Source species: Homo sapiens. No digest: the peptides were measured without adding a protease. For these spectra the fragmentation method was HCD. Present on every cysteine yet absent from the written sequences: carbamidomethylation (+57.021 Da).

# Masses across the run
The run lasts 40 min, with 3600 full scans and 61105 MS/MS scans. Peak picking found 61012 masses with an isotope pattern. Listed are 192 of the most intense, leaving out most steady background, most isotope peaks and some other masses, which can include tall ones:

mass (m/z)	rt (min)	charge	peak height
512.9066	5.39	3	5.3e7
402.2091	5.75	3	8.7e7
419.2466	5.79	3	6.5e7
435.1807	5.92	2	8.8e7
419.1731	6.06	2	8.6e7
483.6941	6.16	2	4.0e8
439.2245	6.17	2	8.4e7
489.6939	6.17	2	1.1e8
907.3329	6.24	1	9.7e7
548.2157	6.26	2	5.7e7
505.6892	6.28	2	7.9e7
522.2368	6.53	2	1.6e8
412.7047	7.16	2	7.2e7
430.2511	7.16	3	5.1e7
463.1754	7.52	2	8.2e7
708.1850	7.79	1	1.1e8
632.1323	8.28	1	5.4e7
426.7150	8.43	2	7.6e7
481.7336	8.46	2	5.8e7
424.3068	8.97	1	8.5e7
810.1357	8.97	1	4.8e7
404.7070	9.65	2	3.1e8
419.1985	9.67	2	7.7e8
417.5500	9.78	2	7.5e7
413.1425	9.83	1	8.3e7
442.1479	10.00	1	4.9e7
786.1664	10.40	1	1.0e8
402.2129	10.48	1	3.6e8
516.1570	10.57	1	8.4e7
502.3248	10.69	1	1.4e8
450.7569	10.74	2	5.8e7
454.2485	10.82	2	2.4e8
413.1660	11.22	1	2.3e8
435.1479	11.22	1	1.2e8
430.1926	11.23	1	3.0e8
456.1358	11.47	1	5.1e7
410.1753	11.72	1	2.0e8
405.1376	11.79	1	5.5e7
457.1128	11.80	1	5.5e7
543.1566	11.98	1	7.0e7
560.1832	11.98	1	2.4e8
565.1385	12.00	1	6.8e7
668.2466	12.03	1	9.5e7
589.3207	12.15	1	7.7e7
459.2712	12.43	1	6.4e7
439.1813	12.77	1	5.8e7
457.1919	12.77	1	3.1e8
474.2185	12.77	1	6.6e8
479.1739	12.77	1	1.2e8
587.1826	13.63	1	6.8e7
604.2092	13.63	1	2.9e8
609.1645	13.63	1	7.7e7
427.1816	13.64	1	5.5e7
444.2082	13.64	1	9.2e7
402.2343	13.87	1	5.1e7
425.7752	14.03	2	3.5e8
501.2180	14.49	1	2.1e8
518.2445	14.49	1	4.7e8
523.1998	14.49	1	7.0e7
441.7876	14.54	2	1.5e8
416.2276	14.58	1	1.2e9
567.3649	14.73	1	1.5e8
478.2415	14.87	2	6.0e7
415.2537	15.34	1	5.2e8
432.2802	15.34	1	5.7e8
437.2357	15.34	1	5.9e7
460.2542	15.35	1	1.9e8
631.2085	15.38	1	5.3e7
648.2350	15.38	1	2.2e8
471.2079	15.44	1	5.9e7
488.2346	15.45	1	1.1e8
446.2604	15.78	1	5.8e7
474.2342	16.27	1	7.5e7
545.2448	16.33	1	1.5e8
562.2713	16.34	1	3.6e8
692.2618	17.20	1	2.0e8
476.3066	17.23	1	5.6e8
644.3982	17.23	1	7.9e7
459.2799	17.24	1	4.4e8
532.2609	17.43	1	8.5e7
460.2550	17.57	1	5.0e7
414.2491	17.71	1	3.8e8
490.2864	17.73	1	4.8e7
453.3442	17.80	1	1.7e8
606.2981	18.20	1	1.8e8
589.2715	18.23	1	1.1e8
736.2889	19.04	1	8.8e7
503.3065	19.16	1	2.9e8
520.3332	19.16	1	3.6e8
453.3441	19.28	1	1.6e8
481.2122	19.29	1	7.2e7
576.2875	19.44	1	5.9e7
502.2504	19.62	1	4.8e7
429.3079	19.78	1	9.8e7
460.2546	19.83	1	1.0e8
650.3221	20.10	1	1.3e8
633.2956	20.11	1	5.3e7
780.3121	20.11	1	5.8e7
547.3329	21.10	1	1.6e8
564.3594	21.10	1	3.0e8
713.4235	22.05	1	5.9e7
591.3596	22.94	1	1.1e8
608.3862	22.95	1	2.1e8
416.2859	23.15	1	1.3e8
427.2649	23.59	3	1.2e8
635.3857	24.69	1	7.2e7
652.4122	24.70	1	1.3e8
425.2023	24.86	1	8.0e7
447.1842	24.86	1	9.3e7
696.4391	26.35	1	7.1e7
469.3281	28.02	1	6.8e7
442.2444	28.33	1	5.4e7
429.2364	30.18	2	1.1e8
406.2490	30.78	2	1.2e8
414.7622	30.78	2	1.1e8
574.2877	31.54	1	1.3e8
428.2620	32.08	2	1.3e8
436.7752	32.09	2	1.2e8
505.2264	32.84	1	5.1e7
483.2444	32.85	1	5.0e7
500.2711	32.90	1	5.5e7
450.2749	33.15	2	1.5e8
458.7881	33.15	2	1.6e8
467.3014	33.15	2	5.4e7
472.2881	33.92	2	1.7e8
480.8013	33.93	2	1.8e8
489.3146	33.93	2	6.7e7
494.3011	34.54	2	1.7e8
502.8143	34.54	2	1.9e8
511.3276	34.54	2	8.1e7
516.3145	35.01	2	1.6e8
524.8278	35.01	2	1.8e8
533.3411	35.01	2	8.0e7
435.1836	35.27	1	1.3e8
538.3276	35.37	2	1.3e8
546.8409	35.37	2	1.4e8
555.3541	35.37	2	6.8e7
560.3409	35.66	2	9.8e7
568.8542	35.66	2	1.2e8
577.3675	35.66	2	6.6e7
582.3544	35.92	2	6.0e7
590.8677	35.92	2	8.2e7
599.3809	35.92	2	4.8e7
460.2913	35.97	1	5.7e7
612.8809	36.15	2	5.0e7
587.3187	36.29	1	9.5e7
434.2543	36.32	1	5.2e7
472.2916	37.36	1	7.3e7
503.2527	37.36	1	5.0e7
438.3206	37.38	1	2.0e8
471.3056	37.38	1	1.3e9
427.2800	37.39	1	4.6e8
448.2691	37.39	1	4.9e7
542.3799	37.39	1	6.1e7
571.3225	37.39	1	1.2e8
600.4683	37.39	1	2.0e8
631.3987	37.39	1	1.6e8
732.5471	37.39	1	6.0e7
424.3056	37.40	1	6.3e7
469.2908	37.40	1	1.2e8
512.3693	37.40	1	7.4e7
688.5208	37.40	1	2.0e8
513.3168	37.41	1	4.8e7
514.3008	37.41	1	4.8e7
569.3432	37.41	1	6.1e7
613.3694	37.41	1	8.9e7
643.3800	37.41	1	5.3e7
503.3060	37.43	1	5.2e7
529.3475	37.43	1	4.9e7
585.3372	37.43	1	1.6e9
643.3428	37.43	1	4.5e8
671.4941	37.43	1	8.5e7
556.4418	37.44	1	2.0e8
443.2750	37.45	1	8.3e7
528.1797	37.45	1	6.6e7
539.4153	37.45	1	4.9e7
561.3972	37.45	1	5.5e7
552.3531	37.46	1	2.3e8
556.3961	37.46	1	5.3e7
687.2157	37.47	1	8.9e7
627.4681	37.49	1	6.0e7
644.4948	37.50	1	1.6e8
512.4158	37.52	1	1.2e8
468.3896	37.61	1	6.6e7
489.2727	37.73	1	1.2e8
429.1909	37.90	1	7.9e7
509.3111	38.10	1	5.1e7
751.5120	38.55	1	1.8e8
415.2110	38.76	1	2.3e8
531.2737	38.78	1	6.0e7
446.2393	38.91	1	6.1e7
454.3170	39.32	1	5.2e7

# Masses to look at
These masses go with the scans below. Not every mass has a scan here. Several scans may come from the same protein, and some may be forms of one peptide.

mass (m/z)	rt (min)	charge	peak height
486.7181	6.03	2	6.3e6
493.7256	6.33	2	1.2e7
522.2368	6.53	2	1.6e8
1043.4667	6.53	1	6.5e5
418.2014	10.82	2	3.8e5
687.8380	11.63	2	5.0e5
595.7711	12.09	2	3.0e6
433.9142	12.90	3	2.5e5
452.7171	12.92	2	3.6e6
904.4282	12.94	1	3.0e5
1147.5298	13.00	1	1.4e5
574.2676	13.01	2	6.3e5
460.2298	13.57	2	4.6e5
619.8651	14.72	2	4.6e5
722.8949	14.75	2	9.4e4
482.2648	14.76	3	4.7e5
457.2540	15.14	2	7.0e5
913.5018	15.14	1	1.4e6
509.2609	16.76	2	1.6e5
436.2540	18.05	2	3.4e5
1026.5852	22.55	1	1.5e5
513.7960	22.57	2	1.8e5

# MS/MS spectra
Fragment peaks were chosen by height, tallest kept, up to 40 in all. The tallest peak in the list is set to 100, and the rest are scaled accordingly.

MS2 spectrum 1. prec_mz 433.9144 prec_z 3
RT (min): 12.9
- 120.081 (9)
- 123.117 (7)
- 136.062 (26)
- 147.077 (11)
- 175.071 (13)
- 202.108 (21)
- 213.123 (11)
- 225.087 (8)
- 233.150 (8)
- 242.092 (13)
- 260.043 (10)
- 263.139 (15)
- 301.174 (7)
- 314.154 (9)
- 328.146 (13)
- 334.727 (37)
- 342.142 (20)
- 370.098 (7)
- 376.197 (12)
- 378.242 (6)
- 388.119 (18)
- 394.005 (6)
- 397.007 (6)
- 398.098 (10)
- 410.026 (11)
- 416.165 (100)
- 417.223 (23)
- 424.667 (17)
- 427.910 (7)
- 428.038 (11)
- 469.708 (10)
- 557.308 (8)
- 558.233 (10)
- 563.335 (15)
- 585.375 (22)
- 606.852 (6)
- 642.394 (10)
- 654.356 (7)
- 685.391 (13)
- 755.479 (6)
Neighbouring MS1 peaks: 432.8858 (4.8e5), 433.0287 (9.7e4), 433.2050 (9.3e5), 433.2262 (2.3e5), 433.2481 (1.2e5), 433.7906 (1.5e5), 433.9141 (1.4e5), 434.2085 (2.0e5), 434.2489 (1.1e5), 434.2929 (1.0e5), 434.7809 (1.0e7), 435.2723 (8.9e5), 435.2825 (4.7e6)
Peaks accounted for: no ion series assigned
First choice: not identified

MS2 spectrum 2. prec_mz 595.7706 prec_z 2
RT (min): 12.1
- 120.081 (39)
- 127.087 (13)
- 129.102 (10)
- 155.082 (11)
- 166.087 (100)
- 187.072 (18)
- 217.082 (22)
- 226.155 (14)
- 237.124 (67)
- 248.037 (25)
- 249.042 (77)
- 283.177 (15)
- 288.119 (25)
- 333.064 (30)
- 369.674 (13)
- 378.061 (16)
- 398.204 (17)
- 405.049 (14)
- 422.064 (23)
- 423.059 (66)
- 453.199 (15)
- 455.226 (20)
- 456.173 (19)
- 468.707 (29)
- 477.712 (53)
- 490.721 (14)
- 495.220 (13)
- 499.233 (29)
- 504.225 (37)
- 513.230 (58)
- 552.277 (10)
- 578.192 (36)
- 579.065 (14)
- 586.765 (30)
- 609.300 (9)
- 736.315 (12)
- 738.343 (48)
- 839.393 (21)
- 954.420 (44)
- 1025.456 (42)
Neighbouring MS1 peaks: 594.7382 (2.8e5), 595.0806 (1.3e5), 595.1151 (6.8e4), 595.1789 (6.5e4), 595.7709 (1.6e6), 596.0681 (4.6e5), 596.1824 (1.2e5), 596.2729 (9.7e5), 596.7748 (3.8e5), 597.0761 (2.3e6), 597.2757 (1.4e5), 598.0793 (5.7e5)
Peaks accounted for:
imm. F: 120.08
a2: 127.09
b2: 155.08
y1: 166.09
int(GE): 187.07
int(TD): 217.08
int(PK): 226.16
y2: 237.12
b3: 283.18
int(GET): 288.12
b8(2+): 369.67
b4: 398.20
y4: 453.20
b5: 455.23
b10-H2O(2+): 468.71
b10(2+): 477.71
b11-H2O(2+): 504.23
b11(2+): 513.23
b6: 552.28
precursor-H2O(2+): 586.77
b7: 609.30
y7: 736.32
b8: 738.34
b9: 839.39
b10: 954.42
b11: 1025.46
First choice: GPKDGPGETDAF
Conf.: 99%
Source protein: Glutaminase kidney isoform, mitochondrial (GLS, O94925)

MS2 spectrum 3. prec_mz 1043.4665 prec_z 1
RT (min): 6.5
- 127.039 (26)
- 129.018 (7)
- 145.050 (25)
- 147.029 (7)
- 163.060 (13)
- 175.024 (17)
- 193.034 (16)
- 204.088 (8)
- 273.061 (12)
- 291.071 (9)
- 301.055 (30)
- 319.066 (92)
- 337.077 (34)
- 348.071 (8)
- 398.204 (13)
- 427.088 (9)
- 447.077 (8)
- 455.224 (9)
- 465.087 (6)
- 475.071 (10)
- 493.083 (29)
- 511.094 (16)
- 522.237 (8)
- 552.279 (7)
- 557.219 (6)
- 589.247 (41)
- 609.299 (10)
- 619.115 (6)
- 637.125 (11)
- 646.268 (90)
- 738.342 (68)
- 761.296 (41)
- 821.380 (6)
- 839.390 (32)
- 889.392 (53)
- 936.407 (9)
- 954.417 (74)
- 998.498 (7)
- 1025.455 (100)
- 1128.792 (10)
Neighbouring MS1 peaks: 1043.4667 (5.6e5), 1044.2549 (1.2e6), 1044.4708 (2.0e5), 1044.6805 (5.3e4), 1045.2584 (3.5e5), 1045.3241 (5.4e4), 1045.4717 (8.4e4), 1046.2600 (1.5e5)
Relative to scan 2, this peptide measures about 147.07 Da lighter. Recurring here: that scan's b4, b5, b6, b7, b8, b9 and b10. Moved by the same mass: that scan's y7 to 589.25 (y6 here).
Peaks accounted for:
b4: 398.20
b5: 455.22
b6: 552.28
y6: 589.25
b7: 609.30
y7: 646.27
b8: 738.34
y8: 761.30
b9-H2O: 821.38
b9: 839.39
y9: 889.39
b10-H2O: 936.41
b10: 954.42
precursor-H2O: 1025.46
First choice: GPKDGPGETDA
Conf.: 99%
Source protein: Glutaminase kidney isoform, mitochondrial (GLS, O94925)

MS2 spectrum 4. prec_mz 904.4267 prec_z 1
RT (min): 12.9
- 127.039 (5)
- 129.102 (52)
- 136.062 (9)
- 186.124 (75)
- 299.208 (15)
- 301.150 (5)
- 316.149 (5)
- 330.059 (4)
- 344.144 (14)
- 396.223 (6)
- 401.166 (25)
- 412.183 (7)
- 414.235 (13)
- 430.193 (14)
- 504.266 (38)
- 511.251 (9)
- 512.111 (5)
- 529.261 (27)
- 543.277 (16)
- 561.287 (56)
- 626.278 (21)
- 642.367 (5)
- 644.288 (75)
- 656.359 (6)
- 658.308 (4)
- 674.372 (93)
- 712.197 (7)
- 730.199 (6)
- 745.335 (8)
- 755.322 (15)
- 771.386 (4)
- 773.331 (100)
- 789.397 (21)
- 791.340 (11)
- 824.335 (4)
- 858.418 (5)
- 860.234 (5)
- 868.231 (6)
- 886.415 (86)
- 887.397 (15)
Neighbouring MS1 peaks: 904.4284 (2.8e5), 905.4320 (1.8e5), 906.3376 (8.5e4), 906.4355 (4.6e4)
Peaks accounted for:
int(GK): 186.12
int(LGK): 299.21
int(GKD): 301.15
a3: 316.15
b3: 344.14
b4: 401.17
int(DLGK): 414.24
int(GKDE): 430.19
y4: 504.27
b5-H2O: 511.25
b5: 529.26
y5-H2O: 543.28
y5: 561.29
b6-H2O: 626.28
b6: 644.29
y6-H2O: 656.36
y6: 674.37
a7: 745.34
b7-H2O: 755.32
y7-H2O: 771.39
b7: 773.33
y7: 789.40
precursor-H2O: 886.42
precursor-NH3: 887.40
First choice: DDLGKDEL
Conf.: 99%
Source protein: Protein disulfide-isomerase A6 (PDIA6, Q15084)

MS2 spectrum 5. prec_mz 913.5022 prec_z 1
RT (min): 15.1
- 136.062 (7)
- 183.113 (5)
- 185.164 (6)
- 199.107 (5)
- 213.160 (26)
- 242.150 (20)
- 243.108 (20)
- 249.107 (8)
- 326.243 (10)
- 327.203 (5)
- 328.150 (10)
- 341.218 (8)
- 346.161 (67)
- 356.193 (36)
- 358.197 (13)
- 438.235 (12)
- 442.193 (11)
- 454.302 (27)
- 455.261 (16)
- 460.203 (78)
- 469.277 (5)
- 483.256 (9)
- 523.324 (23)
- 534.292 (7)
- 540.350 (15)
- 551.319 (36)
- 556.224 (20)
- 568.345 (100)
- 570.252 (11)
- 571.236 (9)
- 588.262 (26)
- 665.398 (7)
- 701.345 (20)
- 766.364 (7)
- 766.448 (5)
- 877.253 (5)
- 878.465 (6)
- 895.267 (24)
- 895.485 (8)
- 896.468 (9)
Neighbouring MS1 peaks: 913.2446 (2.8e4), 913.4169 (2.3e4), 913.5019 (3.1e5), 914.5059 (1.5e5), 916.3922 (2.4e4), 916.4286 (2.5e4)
Peaks accounted for:
a2: 185.16
int(PT): 199.11
b2: 213.16
int(IQ): 242.15
int(QN): 243.11
y2: 249.11
b3: 326.24
y3-H2O: 328.15
int(VIQ): 341.22
y3: 346.16
int(IQN): 356.19
y4-H2O: 442.19
b4: 454.30
int(VIQN): 455.26
y4: 460.20
a5: 540.35
b5-NH3: 551.32
b5: 568.35
y5-H2O: 570.25
y5-NH3: 571.24
y5: 588.26
b6: 665.40
y6: 701.35
b7: 766.45
precursor-H2O: 895.49
precursor-NH3: 896.47
First choice: IVIQNPTE
Conf.: 99%
Source protein: Dynein light chain roadblock-type 1 (DYNLRB1, Q9NP97)

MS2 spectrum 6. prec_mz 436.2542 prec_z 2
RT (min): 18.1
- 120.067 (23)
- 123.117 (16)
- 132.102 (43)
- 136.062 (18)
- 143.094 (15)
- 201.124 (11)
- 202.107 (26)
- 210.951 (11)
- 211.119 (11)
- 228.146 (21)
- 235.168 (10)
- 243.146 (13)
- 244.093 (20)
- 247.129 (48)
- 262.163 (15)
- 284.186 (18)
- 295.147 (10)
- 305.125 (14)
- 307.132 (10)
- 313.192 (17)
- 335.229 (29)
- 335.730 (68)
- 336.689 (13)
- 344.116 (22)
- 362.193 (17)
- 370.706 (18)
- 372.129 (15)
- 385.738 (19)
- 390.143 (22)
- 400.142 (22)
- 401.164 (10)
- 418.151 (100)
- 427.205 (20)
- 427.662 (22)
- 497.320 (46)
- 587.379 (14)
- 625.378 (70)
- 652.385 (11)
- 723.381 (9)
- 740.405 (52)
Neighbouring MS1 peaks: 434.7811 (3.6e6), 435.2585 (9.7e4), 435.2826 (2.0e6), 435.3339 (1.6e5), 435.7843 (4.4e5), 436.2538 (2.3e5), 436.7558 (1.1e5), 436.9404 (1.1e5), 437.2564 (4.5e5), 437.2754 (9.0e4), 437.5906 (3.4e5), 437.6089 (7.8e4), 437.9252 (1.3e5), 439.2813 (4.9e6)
Peaks accounted for:
y1: 132.10
b2-NH3: 211.12
b2: 228.15
y2: 247.13
b6(2+): 313.19
b7-NH3(2+): 362.19
b7(2+): 370.71
b5: 497.32
b6: 625.38
b7-NH3: 723.38
b7: 740.41
First choice: ARLGVQDL
Conf.: 98%
Source protein: Leukocyte elastase inhibitor (SERPINB1, P30740)

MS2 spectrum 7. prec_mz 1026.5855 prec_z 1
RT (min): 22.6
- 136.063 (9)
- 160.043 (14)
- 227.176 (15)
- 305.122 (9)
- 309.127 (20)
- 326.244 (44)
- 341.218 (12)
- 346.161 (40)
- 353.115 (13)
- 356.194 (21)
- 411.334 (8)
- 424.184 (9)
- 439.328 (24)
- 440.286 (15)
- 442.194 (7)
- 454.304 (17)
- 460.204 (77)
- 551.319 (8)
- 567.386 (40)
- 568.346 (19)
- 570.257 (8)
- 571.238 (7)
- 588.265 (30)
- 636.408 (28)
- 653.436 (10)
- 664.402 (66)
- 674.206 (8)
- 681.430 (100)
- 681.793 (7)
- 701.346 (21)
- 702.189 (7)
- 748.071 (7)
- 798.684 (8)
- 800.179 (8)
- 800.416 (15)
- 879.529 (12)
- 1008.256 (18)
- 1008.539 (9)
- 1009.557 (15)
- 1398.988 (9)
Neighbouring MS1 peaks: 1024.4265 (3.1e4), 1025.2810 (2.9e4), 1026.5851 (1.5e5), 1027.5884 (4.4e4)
Compared with scan 5, this peptide measures about 113.08 Da heavier. The peaks in common include that scan's y3, y4, y5 and y6. Moved by the same mass: scan 5's b2 to 326.24 (b3 here), b3 to 439.33 (b4 here), b4 to 567.39 (b5 here), b5 to 681.43 (b6 here), b7 to 879.53 (b8 here).
Peaks accounted for:
b2: 227.18
b3: 326.24
int(VIQ): 341.22
y3: 346.16
int(IQN): 356.19
a4: 411.33
b4: 439.33
y4-H2O: 442.19
int(IVIQ): 454.30
y4: 460.20
b5: 567.39
y5-H2O: 570.26
y5-NH3: 571.24
y5: 588.27
a6: 653.44
b6-NH3: 664.40
b6: 681.43
y6: 701.35
y7: 800.42
b8: 879.53
precursor-NH3: 1009.56
First choice: LIVIQNPTE
Conf.: 99%
Source protein: Dynein light chain roadblock-type 1 (DYNLRB1, Q9NP97)

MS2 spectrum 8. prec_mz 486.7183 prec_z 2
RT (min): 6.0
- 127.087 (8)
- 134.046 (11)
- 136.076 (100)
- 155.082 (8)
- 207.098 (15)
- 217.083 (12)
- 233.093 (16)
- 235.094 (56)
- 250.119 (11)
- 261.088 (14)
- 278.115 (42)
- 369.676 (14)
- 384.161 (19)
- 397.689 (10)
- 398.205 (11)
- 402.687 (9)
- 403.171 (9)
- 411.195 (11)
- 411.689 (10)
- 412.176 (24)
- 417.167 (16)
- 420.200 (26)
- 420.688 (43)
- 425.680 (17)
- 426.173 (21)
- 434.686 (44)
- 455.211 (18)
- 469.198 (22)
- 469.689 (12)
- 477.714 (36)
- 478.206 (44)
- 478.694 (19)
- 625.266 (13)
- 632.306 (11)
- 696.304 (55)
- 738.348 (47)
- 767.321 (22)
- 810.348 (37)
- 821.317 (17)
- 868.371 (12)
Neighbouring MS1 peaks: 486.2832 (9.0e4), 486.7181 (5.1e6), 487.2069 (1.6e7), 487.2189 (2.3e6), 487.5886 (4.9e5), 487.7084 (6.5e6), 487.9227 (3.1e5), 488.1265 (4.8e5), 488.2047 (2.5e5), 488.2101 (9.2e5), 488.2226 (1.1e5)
Relative to scan 2, the neutral mass is about 218.10 Da lighter. The peaks in common include scan 2's b2, b4, b8 and b8(2+). Shifted by that mass: that scan's y4 to 235.09 (y2 here).
Peaks accounted for:
a2: 127.09
y1: 134.05
b2: 155.08
y2-H2O: 217.08
y2: 235.09
b8(2+): 369.68
b4: 398.21
b9-H2O(2+): 411.20
b9-NH3(2+): 411.69
b9(2+): 420.20
precursor-H2O(2+): 477.71
precursor-NH3(2+): 478.21
b8: 738.35
First choice: GPKDGPGETD
Conf.: 99%
Source protein: Glutaminase kidney isoform, mitochondrial (GLS, O94925)

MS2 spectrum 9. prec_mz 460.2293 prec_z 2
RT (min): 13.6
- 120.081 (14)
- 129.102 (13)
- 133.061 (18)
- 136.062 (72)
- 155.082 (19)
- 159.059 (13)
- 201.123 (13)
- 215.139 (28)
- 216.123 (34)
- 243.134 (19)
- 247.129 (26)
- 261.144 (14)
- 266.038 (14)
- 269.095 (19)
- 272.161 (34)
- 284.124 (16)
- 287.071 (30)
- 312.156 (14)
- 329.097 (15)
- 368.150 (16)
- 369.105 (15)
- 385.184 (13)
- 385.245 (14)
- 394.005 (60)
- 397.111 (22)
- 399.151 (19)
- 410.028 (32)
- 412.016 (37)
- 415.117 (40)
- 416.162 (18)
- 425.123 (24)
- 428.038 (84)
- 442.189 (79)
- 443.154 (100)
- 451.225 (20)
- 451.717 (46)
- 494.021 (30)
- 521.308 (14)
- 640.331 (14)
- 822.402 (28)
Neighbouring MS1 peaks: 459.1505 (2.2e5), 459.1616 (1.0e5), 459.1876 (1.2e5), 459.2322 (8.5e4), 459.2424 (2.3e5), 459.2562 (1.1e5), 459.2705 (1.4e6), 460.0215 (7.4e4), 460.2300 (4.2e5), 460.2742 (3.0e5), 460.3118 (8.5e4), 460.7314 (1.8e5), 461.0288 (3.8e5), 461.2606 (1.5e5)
Peaks accounted for:
imm. F: 120.08
y1: 133.06
b2: 155.08
b3: 284.12
b6-NH3(2+): 312.16
b4: 399.15
precursor-H2O(2+): 451.23
precursor-NH3(2+): 451.72
y4: 521.31
b6: 640.33
y7: 822.40
First choice: PGEDLKFN
Conf.: 99%
Source protein: Elongation factor Tu, mitochondrial (TUFM, P49411)

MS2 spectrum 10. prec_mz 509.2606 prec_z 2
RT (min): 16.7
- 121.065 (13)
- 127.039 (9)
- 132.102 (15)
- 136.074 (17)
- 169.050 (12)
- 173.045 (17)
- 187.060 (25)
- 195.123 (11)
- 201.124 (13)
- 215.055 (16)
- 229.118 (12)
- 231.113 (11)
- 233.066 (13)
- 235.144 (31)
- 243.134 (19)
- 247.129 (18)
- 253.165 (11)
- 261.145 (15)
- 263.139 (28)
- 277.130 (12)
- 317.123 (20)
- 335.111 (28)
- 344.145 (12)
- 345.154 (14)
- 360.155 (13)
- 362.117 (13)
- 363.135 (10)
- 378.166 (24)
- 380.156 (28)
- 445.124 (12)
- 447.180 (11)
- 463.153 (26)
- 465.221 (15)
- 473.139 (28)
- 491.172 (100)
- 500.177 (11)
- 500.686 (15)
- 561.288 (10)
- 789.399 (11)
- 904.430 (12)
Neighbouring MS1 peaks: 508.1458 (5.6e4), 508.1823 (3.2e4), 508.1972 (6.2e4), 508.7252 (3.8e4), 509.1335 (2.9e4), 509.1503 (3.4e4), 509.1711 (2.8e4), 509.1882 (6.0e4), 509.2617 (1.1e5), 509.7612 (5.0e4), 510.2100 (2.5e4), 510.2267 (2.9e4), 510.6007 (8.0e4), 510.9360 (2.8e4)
Peaks accounted for:
y1: 132.10
a2: 201.12
b2: 229.12
y2-H2O: 243.13
y2: 261.15
b3: 344.15
y5: 561.29
y7: 789.40
y8: 904.43
First choice: LDDLGKDEL
Conf.: 99%
Source protein: Protein disulfide-isomerase A6 (PDIA6, Q15084)

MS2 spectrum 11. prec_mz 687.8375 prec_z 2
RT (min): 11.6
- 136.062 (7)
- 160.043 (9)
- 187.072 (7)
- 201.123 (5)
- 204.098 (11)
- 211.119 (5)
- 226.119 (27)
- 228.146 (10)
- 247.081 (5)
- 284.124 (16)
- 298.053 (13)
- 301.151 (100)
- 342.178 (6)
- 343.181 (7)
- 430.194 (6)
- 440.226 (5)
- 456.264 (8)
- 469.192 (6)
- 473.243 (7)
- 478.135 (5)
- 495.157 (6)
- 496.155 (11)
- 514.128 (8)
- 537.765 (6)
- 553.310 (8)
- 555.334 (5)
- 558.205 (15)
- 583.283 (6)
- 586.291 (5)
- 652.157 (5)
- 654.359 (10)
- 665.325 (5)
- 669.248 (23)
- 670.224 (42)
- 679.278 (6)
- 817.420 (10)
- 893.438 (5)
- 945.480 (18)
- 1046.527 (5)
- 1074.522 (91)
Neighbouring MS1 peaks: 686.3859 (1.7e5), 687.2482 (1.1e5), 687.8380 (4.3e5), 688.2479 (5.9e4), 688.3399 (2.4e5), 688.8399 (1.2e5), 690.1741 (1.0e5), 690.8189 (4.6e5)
Peaks accounted for:
y2-NH3: 187.07
y2: 204.10
b2-NH3: 211.12
int(PQ): 226.12
b2: 228.15
y3-NH3: 284.12
y3: 301.15
y4: 430.19
b4: 440.23
b8(2+): 473.24
b9(2+): 537.77
b5: 553.31
b10(2+): 586.29
b6: 654.36
b7: 817.42
b8: 945.48
a9: 1046.53
b9: 1074.52
First choice: ARPDITYQEPQG
Conf.: 99%
Source protein: Coiled-coil-helix-coiled-coil-helix domain-containing protein 2 (CHCHD2, Q9Y6H1)

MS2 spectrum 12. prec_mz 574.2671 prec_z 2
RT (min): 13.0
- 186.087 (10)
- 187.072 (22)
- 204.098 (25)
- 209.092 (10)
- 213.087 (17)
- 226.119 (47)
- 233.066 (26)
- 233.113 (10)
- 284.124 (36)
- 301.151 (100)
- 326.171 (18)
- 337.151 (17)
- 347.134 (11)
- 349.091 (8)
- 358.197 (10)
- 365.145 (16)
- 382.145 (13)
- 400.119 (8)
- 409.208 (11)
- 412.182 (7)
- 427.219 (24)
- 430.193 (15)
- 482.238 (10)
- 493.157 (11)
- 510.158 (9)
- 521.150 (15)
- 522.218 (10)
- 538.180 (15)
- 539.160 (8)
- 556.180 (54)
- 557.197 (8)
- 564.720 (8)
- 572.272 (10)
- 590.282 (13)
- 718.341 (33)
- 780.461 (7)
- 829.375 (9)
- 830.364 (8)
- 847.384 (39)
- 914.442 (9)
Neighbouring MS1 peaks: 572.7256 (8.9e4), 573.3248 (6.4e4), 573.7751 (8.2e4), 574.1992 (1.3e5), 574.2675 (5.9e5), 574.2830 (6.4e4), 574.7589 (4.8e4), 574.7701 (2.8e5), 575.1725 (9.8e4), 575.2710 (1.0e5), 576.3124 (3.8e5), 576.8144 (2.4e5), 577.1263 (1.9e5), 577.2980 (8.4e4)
Compared with scan 11, this peptide measures about 227.14 Da lighter. Shared peaks include that scan's y2, y3 and y4. Shifted by that mass: that scan's b4 to 213.09 (b2 here), b5 to 326.17 (b3 here), b6 to 427.22 (b4 here), b7 to 590.28 (b5 here), b8 to 718.34 (b6 here).
Peaks accounted for:
y2-H2O: 186.09
y2-NH3: 187.07
y2: 204.10
b2: 213.09
int(PQ): 226.12
y3-NH3: 284.12
y3: 301.15
b3: 326.17
b4-H2O: 409.21
y4-H2O: 412.18
b4: 427.22
y4: 430.19
int(TYQE): 522.22
b5-H2O: 572.27
b5: 590.28
b6: 718.34
b7-H2O: 829.38
b7-NH3: 830.36
b7: 847.38
First choice: PDITYQEPQG
Conf.: 99%
Source protein: Coiled-coil-helix-coiled-coil-helix domain-containing protein 2 (CHCHD2, Q9Y6H1)

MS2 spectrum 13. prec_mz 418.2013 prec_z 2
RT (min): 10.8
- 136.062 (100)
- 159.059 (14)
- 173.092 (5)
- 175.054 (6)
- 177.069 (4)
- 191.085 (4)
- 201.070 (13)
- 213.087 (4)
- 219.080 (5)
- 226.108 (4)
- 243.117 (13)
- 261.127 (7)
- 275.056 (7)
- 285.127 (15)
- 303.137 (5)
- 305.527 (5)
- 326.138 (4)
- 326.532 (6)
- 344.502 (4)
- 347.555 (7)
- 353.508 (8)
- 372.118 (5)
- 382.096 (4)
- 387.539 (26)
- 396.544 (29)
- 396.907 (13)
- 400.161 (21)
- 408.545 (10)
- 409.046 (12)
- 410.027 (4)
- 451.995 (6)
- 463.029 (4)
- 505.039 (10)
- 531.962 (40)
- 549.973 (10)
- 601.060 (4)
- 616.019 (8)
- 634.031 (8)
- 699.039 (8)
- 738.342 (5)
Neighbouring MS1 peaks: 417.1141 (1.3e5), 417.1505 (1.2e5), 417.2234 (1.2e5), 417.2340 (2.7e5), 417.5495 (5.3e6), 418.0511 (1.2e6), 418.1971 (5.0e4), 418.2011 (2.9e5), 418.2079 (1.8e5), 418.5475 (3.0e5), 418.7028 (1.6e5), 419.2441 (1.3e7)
Peaks accounted for:
y2: 173.09
b2: 213.09
y7: 738.34
First choice: PDVDVHGP
Conf.: 85%
Source protein: Neuroblast differentiation-associated protein AHNAK (AHNAK, Q09666)

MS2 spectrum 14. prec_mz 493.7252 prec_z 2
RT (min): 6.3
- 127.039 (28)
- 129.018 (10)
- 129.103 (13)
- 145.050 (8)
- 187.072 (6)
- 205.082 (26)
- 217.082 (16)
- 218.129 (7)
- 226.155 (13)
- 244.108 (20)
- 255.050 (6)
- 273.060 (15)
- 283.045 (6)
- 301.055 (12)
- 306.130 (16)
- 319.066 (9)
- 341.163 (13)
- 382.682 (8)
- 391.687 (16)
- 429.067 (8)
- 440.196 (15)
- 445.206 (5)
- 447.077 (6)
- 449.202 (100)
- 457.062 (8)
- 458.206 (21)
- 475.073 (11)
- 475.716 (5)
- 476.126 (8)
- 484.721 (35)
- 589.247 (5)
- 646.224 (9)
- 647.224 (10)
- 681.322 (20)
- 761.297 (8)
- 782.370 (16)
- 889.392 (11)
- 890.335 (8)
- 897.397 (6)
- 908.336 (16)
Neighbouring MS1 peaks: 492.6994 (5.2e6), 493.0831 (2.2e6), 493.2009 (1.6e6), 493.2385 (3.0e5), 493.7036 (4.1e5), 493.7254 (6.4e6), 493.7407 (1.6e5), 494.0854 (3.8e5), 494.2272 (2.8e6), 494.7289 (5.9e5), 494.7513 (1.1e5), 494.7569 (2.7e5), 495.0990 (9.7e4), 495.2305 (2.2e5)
Compared with scan 3, the neutral mass is about 57.02 Da lighter. Recurring here: scan 3's y6, y8 and y9. Moved by the same mass: that scan's b8 to 681.32 (b7 here), b9 to 782.37 (b8 here), b10 to 897.40 (b9 here).
Peaks accounted for:
y2-H2O: 187.07
y2: 205.08
int(TD): 217.08
b2: 226.16
y3: 306.13
b7(2+): 341.16
b8-H2O(2+): 382.68
b8(2+): 391.69
b9-H2O(2+): 440.20
b9(2+): 449.20
precursor-H2O(2+): 484.72
y6: 589.25
b7: 681.32
y8: 761.30
b8: 782.37
y9: 889.39
b9: 897.40
First choice: PKDGPGETDA
Conf.: 99%
Source protein: Glutaminase kidney isoform, mitochondrial (GLS, O94925)

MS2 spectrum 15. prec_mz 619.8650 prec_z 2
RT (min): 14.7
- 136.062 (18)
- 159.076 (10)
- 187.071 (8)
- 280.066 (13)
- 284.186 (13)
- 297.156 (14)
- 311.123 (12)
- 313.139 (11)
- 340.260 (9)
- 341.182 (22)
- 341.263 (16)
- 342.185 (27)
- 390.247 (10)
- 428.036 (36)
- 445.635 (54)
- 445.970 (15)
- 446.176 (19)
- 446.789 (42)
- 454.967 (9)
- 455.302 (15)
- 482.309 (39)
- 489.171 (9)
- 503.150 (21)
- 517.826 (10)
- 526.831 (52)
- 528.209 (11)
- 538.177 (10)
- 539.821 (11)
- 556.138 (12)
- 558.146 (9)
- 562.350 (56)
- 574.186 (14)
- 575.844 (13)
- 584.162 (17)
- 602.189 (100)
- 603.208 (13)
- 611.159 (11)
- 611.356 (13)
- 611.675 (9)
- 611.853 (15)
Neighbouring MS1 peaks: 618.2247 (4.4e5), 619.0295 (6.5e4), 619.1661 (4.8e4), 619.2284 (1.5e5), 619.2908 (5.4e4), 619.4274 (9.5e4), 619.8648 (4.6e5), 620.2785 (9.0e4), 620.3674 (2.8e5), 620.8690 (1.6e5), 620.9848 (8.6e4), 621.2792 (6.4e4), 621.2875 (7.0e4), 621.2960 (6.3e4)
Peaks accounted for: no ion series assigned
First choice: none found

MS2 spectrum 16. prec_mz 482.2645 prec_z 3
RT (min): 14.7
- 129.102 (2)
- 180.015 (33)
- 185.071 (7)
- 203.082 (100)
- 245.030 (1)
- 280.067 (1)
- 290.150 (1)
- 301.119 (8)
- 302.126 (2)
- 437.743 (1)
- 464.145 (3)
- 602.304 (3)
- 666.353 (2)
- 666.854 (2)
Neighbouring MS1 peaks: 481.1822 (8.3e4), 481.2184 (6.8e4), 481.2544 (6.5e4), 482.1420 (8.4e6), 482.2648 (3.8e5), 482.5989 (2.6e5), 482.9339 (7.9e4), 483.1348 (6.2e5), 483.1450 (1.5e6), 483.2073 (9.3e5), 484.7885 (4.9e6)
Peaks accounted for:
y7(2+): 437.74
y10(2+): 602.30
y11(2+): 666.35
y11(2+)+i: 666.85
First choice: IKVDDNKKLGEW
Conf.: 90%
Source protein: Small ribosomal subunit protein eS12 (RPS12, P25398)

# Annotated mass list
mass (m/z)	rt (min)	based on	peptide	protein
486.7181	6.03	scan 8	GPKDGPGETD	GLS
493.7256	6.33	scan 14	PKDGPGETDA	GLS
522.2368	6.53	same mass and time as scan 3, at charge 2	GPKDGPGETDA	GLS
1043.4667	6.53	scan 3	GPKDGPGETDA	GLS
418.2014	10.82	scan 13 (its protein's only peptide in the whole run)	PDVDVHGP	AHNAK (rests on one peptide)
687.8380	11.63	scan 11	ARPDITYQEPQG	CHCHD2
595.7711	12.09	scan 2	GPKDGPGETDAF	GLS
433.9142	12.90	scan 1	unlabelled	-
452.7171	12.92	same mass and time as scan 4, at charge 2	DDLGKDEL	PDIA6
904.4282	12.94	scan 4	DDLGKDEL	PDIA6
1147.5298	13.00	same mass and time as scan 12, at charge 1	PDITYQEPQG	CHCHD2
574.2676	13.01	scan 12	PDITYQEPQG	CHCHD2
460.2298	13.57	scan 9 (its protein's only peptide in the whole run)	PGEDLKFN	TUFM (rests on one peptide)
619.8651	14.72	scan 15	unlabelled	-
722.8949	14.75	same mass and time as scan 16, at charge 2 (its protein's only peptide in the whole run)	IKVDDNKKLGEW	RPS12 (rests on one peptide)
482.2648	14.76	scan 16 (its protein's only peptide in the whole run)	IKVDDNKKLGEW	RPS12 (rests on one peptide)
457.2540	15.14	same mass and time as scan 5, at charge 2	IVIQNPTE	DYNLRB1
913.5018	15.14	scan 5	IVIQNPTE	DYNLRB1
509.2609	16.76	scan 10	LDDLGKDEL	PDIA6
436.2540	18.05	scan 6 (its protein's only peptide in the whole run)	ARLGVQDL	SERPINB1 (rests on one peptide)
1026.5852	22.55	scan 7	LIVIQNPTE	DYNLRB1
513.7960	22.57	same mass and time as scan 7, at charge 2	LIVIQNPTE	DYNLRB1

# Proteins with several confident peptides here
- Scans 2, 3, 8 and 14: 4 peptides of Glutaminase kidney isoform, mitochondrial (GLS, O94925). These scans cover residues 104-115 of its 669 residues.
- Scans 4 and 10: 2 peptides of Protein disulfide-isomerase A6 (PDIA6, Q15084). These scans cover residues 432-440 of its 440 residues.
- Scans 5 and 7: 2 peptides of Dynein light chain roadblock-type 1 (DYNLRB1, Q9NP97). These scans cover residues 88-96 of its 96 residues.
- Scans 11 and 12: 2 peptides of Coiled-coil-helix-coiled-coil-helix domain-containing protein 2 (CHCHD2, Q9Y6H1). These scans cover residues 93-104 of its 151 residues.